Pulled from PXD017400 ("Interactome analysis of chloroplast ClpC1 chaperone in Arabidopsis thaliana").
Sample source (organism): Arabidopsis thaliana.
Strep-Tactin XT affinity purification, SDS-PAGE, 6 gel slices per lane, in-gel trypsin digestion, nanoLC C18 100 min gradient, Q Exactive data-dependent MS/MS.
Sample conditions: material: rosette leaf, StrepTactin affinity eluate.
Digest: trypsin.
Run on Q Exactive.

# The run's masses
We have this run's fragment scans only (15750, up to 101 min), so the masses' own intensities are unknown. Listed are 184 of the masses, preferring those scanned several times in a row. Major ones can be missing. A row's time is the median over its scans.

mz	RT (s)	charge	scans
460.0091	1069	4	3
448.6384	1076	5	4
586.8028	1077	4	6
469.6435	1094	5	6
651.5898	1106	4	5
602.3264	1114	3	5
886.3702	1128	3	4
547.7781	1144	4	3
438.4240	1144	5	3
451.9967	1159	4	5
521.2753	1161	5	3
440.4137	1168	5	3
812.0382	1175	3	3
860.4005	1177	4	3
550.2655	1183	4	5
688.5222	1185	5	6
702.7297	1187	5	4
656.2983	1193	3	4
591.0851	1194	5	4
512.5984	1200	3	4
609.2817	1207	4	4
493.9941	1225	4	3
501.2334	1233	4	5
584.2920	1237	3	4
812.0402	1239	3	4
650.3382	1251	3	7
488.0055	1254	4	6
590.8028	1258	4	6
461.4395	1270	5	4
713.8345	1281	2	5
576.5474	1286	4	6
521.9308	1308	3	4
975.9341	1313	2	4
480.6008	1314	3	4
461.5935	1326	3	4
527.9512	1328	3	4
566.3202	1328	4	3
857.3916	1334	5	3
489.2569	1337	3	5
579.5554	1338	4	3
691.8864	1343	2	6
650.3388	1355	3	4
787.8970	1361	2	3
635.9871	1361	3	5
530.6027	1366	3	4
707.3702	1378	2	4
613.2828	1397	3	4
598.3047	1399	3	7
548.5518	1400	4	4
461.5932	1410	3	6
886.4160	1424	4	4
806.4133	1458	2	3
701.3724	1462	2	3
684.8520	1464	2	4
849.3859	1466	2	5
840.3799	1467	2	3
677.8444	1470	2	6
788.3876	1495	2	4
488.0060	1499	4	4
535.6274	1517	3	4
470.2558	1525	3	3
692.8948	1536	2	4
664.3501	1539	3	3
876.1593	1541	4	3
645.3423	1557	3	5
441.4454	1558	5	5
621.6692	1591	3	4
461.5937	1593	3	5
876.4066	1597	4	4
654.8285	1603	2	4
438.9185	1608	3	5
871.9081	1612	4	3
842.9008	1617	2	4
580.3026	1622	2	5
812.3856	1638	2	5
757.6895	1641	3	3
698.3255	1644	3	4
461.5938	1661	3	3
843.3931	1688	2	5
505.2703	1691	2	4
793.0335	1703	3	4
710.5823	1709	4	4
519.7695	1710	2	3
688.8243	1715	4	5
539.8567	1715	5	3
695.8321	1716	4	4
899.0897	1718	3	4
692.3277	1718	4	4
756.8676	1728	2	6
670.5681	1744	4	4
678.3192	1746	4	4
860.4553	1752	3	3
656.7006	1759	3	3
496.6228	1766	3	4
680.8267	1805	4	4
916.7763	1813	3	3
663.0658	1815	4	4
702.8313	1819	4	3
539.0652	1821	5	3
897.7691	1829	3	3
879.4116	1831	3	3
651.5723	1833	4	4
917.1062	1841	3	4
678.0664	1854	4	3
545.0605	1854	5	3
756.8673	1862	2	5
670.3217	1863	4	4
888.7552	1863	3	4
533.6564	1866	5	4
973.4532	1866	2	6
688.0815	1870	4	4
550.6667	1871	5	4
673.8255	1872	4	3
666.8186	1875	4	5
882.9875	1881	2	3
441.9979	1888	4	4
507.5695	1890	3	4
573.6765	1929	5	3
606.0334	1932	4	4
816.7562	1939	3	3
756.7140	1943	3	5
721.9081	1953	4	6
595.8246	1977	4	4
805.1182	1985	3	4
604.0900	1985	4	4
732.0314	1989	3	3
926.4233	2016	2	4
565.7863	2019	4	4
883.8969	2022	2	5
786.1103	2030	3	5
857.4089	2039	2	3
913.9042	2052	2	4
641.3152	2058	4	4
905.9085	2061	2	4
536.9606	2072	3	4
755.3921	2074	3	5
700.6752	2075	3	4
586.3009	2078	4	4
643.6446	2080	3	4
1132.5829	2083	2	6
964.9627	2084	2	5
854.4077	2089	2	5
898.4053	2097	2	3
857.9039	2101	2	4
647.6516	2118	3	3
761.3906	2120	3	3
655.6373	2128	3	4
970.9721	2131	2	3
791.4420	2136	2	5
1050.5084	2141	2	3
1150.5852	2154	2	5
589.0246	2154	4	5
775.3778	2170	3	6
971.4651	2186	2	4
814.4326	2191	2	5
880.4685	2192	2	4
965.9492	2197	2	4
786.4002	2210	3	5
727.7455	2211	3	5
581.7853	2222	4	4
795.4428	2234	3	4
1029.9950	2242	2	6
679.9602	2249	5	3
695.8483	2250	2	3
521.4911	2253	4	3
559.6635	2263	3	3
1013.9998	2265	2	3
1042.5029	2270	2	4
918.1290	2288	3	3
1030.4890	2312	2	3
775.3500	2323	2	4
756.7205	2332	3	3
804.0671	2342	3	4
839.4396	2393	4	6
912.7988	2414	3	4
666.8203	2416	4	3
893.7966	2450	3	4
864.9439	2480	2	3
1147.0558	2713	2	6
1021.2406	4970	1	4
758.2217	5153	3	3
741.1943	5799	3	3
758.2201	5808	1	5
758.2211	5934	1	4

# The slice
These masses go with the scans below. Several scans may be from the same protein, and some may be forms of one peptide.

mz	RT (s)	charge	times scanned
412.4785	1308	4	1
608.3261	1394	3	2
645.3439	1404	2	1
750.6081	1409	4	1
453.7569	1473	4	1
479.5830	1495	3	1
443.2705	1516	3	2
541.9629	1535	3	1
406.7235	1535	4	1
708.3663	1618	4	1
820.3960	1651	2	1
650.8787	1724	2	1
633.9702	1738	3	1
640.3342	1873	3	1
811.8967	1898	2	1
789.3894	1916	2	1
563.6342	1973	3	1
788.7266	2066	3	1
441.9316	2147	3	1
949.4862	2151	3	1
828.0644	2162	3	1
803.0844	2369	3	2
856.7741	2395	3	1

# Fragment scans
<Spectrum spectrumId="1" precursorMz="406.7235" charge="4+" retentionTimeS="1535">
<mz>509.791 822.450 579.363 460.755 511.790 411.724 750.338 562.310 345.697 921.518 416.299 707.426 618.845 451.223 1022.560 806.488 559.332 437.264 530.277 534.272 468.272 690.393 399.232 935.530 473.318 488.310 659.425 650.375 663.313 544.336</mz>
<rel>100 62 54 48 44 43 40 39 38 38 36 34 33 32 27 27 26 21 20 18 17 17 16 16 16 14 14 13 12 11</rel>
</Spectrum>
Ion assignments:
y3: 416.299
y4: 579.363
y5: 707.426
y6: 822.450
y6²⁺: 411.724
y7: 935.530
y7²⁺: 468.272
y8: 1022.560
y8²⁺: 511.790
y9²⁺: 562.310
y10²⁺: 618.845
y5-NH3: 690.393
y5-NH3²⁺: 345.697
Ranking:
  SDGKLTSLDQYIKR (firm, 99%)

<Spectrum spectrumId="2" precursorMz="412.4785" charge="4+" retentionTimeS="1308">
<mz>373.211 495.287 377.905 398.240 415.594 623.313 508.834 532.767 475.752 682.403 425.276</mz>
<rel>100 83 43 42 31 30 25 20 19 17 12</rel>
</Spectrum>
Ion assignments:
y4: 398.240
y5: 495.287
y10²⁺: 532.767
Ranking:
  LKELVDYGPHPPPGK (tentative, 60%)

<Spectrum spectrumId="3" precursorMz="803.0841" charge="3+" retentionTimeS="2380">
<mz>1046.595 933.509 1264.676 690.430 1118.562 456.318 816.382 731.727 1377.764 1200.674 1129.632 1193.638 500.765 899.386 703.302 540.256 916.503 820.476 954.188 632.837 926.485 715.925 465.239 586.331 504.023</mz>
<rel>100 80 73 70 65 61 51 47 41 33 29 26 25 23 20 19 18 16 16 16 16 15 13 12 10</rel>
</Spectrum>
Ion assignments:
y4: 456.318
y6: 690.430
y8: 933.509
y9: 1046.595
y10: 1193.638
y11: 1264.676
y11²⁺: 632.837
y12: 1377.764
y8-NH3: 916.503
y10-CH4SO: 1129.632
y11-CH4SO: 1200.674
b5-H2O: 540.256
b10-H2O: 899.386
Ranking:
  (ac)-ATPM(ox)VSSAGGLLAM(ox)LNEPHPVLK (good, 90%)

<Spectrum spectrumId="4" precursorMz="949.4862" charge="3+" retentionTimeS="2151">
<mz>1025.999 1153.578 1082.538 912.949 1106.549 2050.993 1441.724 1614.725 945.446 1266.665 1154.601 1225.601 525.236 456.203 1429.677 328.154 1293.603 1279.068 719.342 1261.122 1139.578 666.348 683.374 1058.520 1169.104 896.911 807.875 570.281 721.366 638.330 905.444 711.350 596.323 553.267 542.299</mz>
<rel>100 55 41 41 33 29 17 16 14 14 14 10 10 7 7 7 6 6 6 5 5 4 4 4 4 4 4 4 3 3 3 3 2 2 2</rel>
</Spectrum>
Ion assignments:
y9: 1106.549
y12: 1429.677
y15²⁺: 807.875
y17²⁺: 912.949
y19: 2050.993
y19²⁺: 1025.999
y20²⁺: 1082.538
b6: 570.281
b7: 683.374
y7-NH3: 905.444
b6-NH3: 553.267
b7-NH3: 666.348
Ranking:
  LNVADGIIPEPLGGAHADPSW(diox)TSQQIK (speculative, 35%)

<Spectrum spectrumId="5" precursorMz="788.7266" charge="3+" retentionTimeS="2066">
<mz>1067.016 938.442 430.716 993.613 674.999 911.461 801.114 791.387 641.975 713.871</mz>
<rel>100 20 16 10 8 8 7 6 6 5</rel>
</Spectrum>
Ion assignments:
y7²⁺: 430.716
y12²⁺: 713.871
b7: 938.442
b17²⁺: 1067.016
Ranking:
  INDRYEFPLQLDLDREDGR (tentative, 60%)

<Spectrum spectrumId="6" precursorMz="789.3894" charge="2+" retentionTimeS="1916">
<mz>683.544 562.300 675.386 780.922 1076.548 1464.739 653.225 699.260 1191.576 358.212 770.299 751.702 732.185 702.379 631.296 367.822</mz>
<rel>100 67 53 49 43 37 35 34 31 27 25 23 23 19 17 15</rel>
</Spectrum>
Ion assignments:
y3: 358.212
y5: 562.300
y6: 675.386
y9: 1076.548
y10: 1191.576
Ranking:
  ISDADC(cam)QLLGFNPK (good, 90%)

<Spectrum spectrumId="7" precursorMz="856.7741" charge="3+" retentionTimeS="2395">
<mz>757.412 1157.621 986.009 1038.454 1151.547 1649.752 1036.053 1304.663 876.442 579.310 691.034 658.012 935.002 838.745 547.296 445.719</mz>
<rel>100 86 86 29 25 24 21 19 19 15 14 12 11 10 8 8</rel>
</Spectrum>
Ion assignments:
y8: 876.442
y11: 1157.621
y11²⁺: 579.310
y12: 1304.663
b9: 1038.454
b10: 1151.547
y14-NH3²⁺: 757.412
Ranking:
  LYQM(ox)QETGALLFPAINVNDSVTK (tentative, 60%)

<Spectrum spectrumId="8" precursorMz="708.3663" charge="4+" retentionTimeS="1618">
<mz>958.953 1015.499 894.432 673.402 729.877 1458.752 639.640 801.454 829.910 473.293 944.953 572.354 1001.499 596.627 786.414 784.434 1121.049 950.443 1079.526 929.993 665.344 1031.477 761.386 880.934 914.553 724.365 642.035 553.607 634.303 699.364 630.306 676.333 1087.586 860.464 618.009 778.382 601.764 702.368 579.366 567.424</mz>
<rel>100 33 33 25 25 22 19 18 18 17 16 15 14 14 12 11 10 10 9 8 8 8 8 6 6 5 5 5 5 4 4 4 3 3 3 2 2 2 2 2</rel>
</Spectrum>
Ion assignments:
y5: 572.354
y6: 673.402
y7: 801.454
y8: 914.553
b12²⁺: 724.365
b14²⁺: 829.910
b14³⁺: 553.607
b15²⁺: 894.432
b15³⁺: 596.627
b16²⁺: 958.953
b16³⁺: 639.640
b17²⁺: 1015.499
b18²⁺: 1079.526
y7-NH3: 784.434
b16-NH3²⁺: 950.443
b19-H2O²⁺: 1121.049
Ranking:
  (pyro)-QNHTYRPNRPLSPNEELQTVGQIR (good, 90%)

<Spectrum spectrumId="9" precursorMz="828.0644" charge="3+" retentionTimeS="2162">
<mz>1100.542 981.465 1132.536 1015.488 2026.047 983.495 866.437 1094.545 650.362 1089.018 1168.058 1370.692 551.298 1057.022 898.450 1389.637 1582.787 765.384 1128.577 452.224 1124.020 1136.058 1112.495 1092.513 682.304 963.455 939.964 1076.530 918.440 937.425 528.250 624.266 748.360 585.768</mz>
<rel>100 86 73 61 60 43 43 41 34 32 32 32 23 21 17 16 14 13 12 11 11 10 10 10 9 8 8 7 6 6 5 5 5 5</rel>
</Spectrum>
Ion assignments:
y3: 452.224
y4: 551.298
y5: 650.362
y6: 765.384
y7: 866.437
y8: 981.465
y9: 1094.545
y11: 1370.692
y13: 1582.787
y15²⁺: 898.450
y17²⁺: 1015.488
y18²⁺: 1089.018
y19²⁺: 1132.536
y20²⁺: 1168.058
b10: 1112.495
y6-NH3: 748.360
y8-H2O: 963.455
y9-H2O: 1076.530
y18-CH4SO²⁺: 1057.022
y19-CH4SO²⁺: 1100.542
y19-NH3²⁺: 1124.020
y20-CH4SO²⁺: 1136.058
Ranking:
  FASFSM(ox)GRPDYLLDTDVVYNR (firm, 99%)

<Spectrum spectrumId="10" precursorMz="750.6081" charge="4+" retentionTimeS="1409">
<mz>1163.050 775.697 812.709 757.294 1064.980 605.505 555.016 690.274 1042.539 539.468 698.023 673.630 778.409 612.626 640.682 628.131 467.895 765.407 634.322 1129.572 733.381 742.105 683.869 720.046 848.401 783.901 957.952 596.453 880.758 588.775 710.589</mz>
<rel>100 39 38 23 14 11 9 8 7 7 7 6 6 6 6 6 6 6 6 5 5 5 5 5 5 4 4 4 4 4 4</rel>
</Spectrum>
Ion assignments:
y6: 634.322
y7: 733.381
y8: 848.401
y19²⁺: 1064.980
y21²⁺: 1163.050
y21³⁺: 775.697
Ranking:
  SSSVSVQPVSEDAKEDYQSKDVSGDSIR (tentative, 60%)

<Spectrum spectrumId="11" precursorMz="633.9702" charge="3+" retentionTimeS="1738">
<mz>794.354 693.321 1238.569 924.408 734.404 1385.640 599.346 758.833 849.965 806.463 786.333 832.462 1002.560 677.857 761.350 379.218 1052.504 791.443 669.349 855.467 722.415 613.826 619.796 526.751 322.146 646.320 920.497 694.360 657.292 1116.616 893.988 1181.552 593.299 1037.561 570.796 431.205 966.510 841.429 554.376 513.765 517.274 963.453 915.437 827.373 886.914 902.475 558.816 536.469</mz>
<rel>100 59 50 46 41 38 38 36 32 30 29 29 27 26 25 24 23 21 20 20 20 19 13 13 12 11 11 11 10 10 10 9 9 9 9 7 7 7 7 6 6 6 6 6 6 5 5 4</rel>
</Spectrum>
Ion assignments:
y4: 517.274
y5: 646.320
y6: 761.350
y7: 924.408
y8: 1052.504
y8²⁺: 526.751
y9: 1181.552
y10: 1238.569
y10²⁺: 619.796
y11: 1385.640
y11²⁺: 693.321
y12²⁺: 758.833
y13²⁺: 794.354
Ranking:
  AGAIAMFGEKYDENEVR (firm, 99%)

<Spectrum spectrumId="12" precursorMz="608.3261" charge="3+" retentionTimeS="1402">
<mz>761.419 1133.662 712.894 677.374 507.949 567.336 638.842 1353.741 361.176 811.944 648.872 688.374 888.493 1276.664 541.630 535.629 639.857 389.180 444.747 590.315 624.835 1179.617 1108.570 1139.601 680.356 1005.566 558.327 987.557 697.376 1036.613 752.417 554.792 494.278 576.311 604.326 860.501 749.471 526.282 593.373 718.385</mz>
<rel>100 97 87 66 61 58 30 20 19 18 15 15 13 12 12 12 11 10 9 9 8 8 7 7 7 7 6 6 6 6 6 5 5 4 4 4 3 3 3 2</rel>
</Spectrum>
Ion assignments:
y5: 593.373
y6: 749.471
y8: 1036.613
y9: 1133.662
y9²⁺: 567.336
y10²⁺: 648.872
y11: 1353.741
y11²⁺: 677.374
y12²⁺: 712.894
y13²⁺: 761.419
y13³⁺: 507.949
y14²⁺: 811.944
y14³⁺: 541.630
internal-PAGY: 389.180
Ranking:
  AETPAGYPC(pam)IRPIHVK (fair, 70%)

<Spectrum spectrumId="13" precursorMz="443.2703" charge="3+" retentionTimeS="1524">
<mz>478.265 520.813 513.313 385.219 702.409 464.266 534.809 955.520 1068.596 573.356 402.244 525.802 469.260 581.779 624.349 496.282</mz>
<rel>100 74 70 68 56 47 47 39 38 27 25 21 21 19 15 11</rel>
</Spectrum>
Ion assignments:
y5: 573.356
y6: 702.409
b3: 385.219
b4: 513.313
b8: 955.520
b8²⁺: 478.265
b9: 1068.596
b9²⁺: 534.809
y9-H2O²⁺: 520.813
b4-NH3: 496.282
b8-H2O²⁺: 469.260
b9-H2O²⁺: 525.802
Ranking:
  RLDKLEEAIIK (firm, 99%)

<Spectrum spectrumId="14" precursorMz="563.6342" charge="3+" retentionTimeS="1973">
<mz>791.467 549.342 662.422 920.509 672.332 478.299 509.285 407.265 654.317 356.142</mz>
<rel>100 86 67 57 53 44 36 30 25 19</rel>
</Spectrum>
Ion assignments:
y3: 407.265
y4: 478.299
y5: 549.342
y6: 662.422
y7: 791.467
y8: 920.509
y9²⁺: 509.285
b7: 672.332
b7-H2O: 654.317
Ranking:
  ANKVGDSPEEIAAFLK (good, 90%)

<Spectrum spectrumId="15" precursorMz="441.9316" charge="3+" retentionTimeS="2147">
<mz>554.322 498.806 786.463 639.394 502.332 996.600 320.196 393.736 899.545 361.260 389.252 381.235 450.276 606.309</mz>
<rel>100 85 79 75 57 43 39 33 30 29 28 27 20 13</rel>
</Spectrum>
Ion assignments:
y3: 389.252
y4: 502.332
y5: 639.394
y5²⁺: 320.196
y6: 786.463
y6²⁺: 393.736
y7: 899.545
y7²⁺: 450.276
y8: 996.600
y8²⁺: 498.806
y9-H2O²⁺: 554.322
Ranking:
  VVEPLFHLLTR (firm, 99%)

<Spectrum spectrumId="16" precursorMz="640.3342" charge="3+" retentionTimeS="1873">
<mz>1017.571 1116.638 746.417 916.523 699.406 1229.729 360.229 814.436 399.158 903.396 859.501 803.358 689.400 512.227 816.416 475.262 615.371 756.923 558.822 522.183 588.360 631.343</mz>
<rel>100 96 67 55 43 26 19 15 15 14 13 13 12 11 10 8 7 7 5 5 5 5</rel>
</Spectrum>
Ion assignments:
y4: 475.262
y6: 689.400
y7: 746.417
y8: 859.501
y9: 916.523
y10: 1017.571
y11: 1116.638
y11²⁺: 558.822
y12: 1229.729
y12²⁺: 615.371
y14²⁺: 699.406
y15²⁺: 756.923
y16²⁺: 814.436
b5: 522.183
b8: 803.358
Ranking:
  AGYDDPAIVTGIGTIDGKR (firm, 99%)

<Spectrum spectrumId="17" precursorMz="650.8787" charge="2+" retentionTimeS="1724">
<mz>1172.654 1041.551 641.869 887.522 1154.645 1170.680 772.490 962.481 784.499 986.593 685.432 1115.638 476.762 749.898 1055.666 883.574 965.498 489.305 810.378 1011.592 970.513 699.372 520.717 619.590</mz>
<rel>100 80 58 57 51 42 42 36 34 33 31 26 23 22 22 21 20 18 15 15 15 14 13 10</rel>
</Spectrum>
Ion assignments:
y5: 489.305
y8: 772.490
y9: 887.522
y10: 986.593
y11: 1115.638
y12: 1172.654
b7: 699.372
b10: 970.513
b11: 1041.551
b12: 1154.645
b10-H2O²⁺: 476.762
p-H2O²⁺: 641.869
Ranking:
  KGEVDGLLTGALK (firm, 99%)

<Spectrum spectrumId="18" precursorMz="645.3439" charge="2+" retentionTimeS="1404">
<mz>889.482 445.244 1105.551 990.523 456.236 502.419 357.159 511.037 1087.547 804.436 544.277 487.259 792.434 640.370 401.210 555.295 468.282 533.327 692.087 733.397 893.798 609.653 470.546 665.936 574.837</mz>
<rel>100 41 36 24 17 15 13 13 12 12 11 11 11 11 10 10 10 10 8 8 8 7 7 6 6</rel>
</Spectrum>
Ion assignments:
y5: 533.327
y7: 792.434
y8: 889.482
y8²⁺: 445.244
y9: 990.523
y10: 1105.551
b4: 401.210
y9-NH3²⁺: 487.259
y10-H2O: 1087.547
y10-H2O²⁺: 544.277
internal-PC(cam)V: 357.159
internal-PC(cam)VVV: 555.295
Ranking:
  LADTPC(cam)VVVTSK (good, 90%)

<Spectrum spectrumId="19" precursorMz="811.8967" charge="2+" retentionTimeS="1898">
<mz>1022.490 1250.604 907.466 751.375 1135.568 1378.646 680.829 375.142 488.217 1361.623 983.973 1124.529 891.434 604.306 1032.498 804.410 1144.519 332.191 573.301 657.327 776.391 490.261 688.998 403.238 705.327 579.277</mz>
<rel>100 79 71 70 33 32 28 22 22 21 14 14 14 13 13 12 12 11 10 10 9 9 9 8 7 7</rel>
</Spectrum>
Ion assignments:
y3: 332.191
y5: 490.261
y6: 604.306
y7: 751.375
y9: 907.466
y10: 1022.490
y11: 1135.568
y12: 1250.604
y13: 1378.646
b4: 488.217
y13-NH3: 1361.623
y13-H2O²⁺: 680.829
Ranking:
  IMQDIDGVFNSANAK (firm, 99%)

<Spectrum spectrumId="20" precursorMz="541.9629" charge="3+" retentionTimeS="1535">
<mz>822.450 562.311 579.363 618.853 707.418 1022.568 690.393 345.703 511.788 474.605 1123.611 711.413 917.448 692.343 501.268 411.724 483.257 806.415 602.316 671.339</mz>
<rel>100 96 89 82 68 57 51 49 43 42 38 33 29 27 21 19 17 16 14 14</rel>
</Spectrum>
Same neutral mass as scan 1, in a different charge state and at about the same time. The peaks in common include that scan's y4, y5, y6, y6²⁺, y8, y8²⁺, y9²⁺ and y10²⁺.
Ion assignments:
y4: 579.363
y5: 707.418
y6: 822.450
y6²⁺: 411.724
y8: 1022.568
y8²⁺: 511.788
y9: 1123.611
y9²⁺: 562.311
y10²⁺: 618.853
y12²⁺: 711.413
b5: 501.268
b6: 602.316
y5-NH3: 690.393
y5-NH3²⁺: 345.703
b5-H2O: 483.257
b7-H2O: 671.339
Ranking:
  SDGKLTSLDQYIKR (firm, 99%)

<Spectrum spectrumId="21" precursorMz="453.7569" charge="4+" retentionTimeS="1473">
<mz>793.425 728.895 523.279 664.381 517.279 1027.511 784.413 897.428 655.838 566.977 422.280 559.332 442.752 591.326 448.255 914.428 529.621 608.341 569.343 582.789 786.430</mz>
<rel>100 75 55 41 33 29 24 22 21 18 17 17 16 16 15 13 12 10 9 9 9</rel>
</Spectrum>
Ion assignments:
y3: 422.280
y4: 559.332
y10²⁺: 664.381
y11²⁺: 728.895
y12²⁺: 793.425
y13³⁺: 566.977
y12-H2O²⁺: 784.413
Ranking:
  IIEEIRQEELHFKK (good, 90%)

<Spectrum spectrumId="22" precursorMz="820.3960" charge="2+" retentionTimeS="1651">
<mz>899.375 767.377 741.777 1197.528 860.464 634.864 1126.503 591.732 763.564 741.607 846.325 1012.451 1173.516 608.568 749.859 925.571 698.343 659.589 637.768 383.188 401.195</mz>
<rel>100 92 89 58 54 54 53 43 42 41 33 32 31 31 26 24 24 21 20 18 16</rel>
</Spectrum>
Ion assignments:
y8: 899.375
y9: 1012.451
y10: 1126.503
y11: 1197.528
Ranking:
  ISELANISYDSANDK (good, 90%)

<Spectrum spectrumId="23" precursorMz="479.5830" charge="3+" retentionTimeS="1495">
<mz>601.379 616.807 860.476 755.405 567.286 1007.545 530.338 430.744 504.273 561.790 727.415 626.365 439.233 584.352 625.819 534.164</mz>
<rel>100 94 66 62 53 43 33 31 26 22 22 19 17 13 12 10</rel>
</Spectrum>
Ion assignments:
y4: 530.338
y5: 601.379
y7: 860.476
y7²⁺: 430.744
y8: 1007.545
y8²⁺: 504.273
y9²⁺: 561.790
y10²⁺: 625.819
y5-NH3: 584.352
y10-H2O²⁺: 616.807
Ranking:
  SVQDFC(cam)VANLKR (firm, 99%)

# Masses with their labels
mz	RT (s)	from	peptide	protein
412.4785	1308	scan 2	LKELVDYGPHPPPGK (uncertain)	NRPB1, if the peptide is right
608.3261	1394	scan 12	AETPAGYPC(pam)IRPIHVK (uncertain)	GLP1, if the peptide is right
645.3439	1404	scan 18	LADTPC(cam)VVVTSK	HSP90-7
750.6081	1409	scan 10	SSSVSVQPVSEDAKEDYQSKDVSGDSIR (uncertain)	EMB86, if the peptide is right
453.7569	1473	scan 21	IIEEIRQEELHFKK	EMB86
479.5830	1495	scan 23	SVQDFC(cam)VANLKR	GLP1
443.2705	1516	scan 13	RLDKLEEAIIK	RPN2A (or a close relative)
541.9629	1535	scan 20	SDGKLTSLDQYIKR	HSP90-7
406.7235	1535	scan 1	SDGKLTSLDQYIKR	HSP90-7
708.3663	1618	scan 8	(pyro)-QNHTYRPNRPLSPNEELQTVGQIR	UBP13
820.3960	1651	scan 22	ISELANISYDSANDK	EMB86
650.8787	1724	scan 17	KGEVDGLLTGALK	CSI1
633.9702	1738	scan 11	AGAIAMFGEKYDENEVR	EMB86
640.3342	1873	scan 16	AGYDDPAIVTGIGTIDGKR	CAC3
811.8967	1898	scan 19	IMQDIDGVFNSANAK	BIG3
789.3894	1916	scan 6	ISDADC(cam)QLLGFNPK	NRPB1
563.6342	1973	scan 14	ANKVGDSPEEIAAFLK	BIG3
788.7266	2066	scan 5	INDRYEFPLQLDLDREDGR (uncertain)	UBP13, if the peptide is right
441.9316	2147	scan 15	VVEPLFHLLTR	CSI1
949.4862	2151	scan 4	LNVADGIIPEPLGGAHADPSW(diox)TSQQIK (only a guess)	CAC3, if the peptide is right
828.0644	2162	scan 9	FASFSM(ox)GRPDYLLDTDVVYNR	UBP13
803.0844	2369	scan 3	(ac)-ATPM(ox)VSSAGGLLAM(ox)LNEPHPVLK	RPN2A
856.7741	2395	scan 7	LYQM(ox)QETGALLFPAINVNDSVTK (uncertain)	SAHH2, if the peptide is right

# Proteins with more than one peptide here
- Scans 1, 18 and 20: 2 peptides of Endoplasmin homolog (HSP90-7, Q9STX5). These scans cover residues 547-560 and 666-677 of its 823 residues.
- Scans 3 and 13: 2 peptides of 26S proteasome non-ATPase regulatory subunit 1 homolog A (RPN2A, O48844). These scans cover residues 2-24 and 163-173 of its 1004 residues. 1 of the peptides could also come from a close relative.
- Scans 8 and 9: 2 peptides of Ubiquitin C-terminal hydrolase 13 (UBP13, Q84WU2). These scans cover residues 632-655 and 1051-1071 of its 1115 residues. Scan 5 may belong here too.
- Scans 11, 21 and 22: 3 peptides of Alanine--tRNA ligase, chloroplastic/mitochondrial (EMB86, Q9FFC7). These scans cover residues 327-341, 429-442 and 730-746 of its 978 residues. Scan 10 may belong here too.
- Scans 14 and 19: 2 peptides of Brefeldin A-inhibited guanine nucleotide-exchange protein 3 (BIG3, Q9LPC5). These scans cover residues 250-264 and 633-648 of its 1750 residues.
- Scans 15 and 17: 2 peptides of Protein CELLULOSE SYNTHASE INTERACTIVE 1 (CSI1, F4IIM1). These scans cover residues 207-219 and 1534-1544 of its 2150 residues.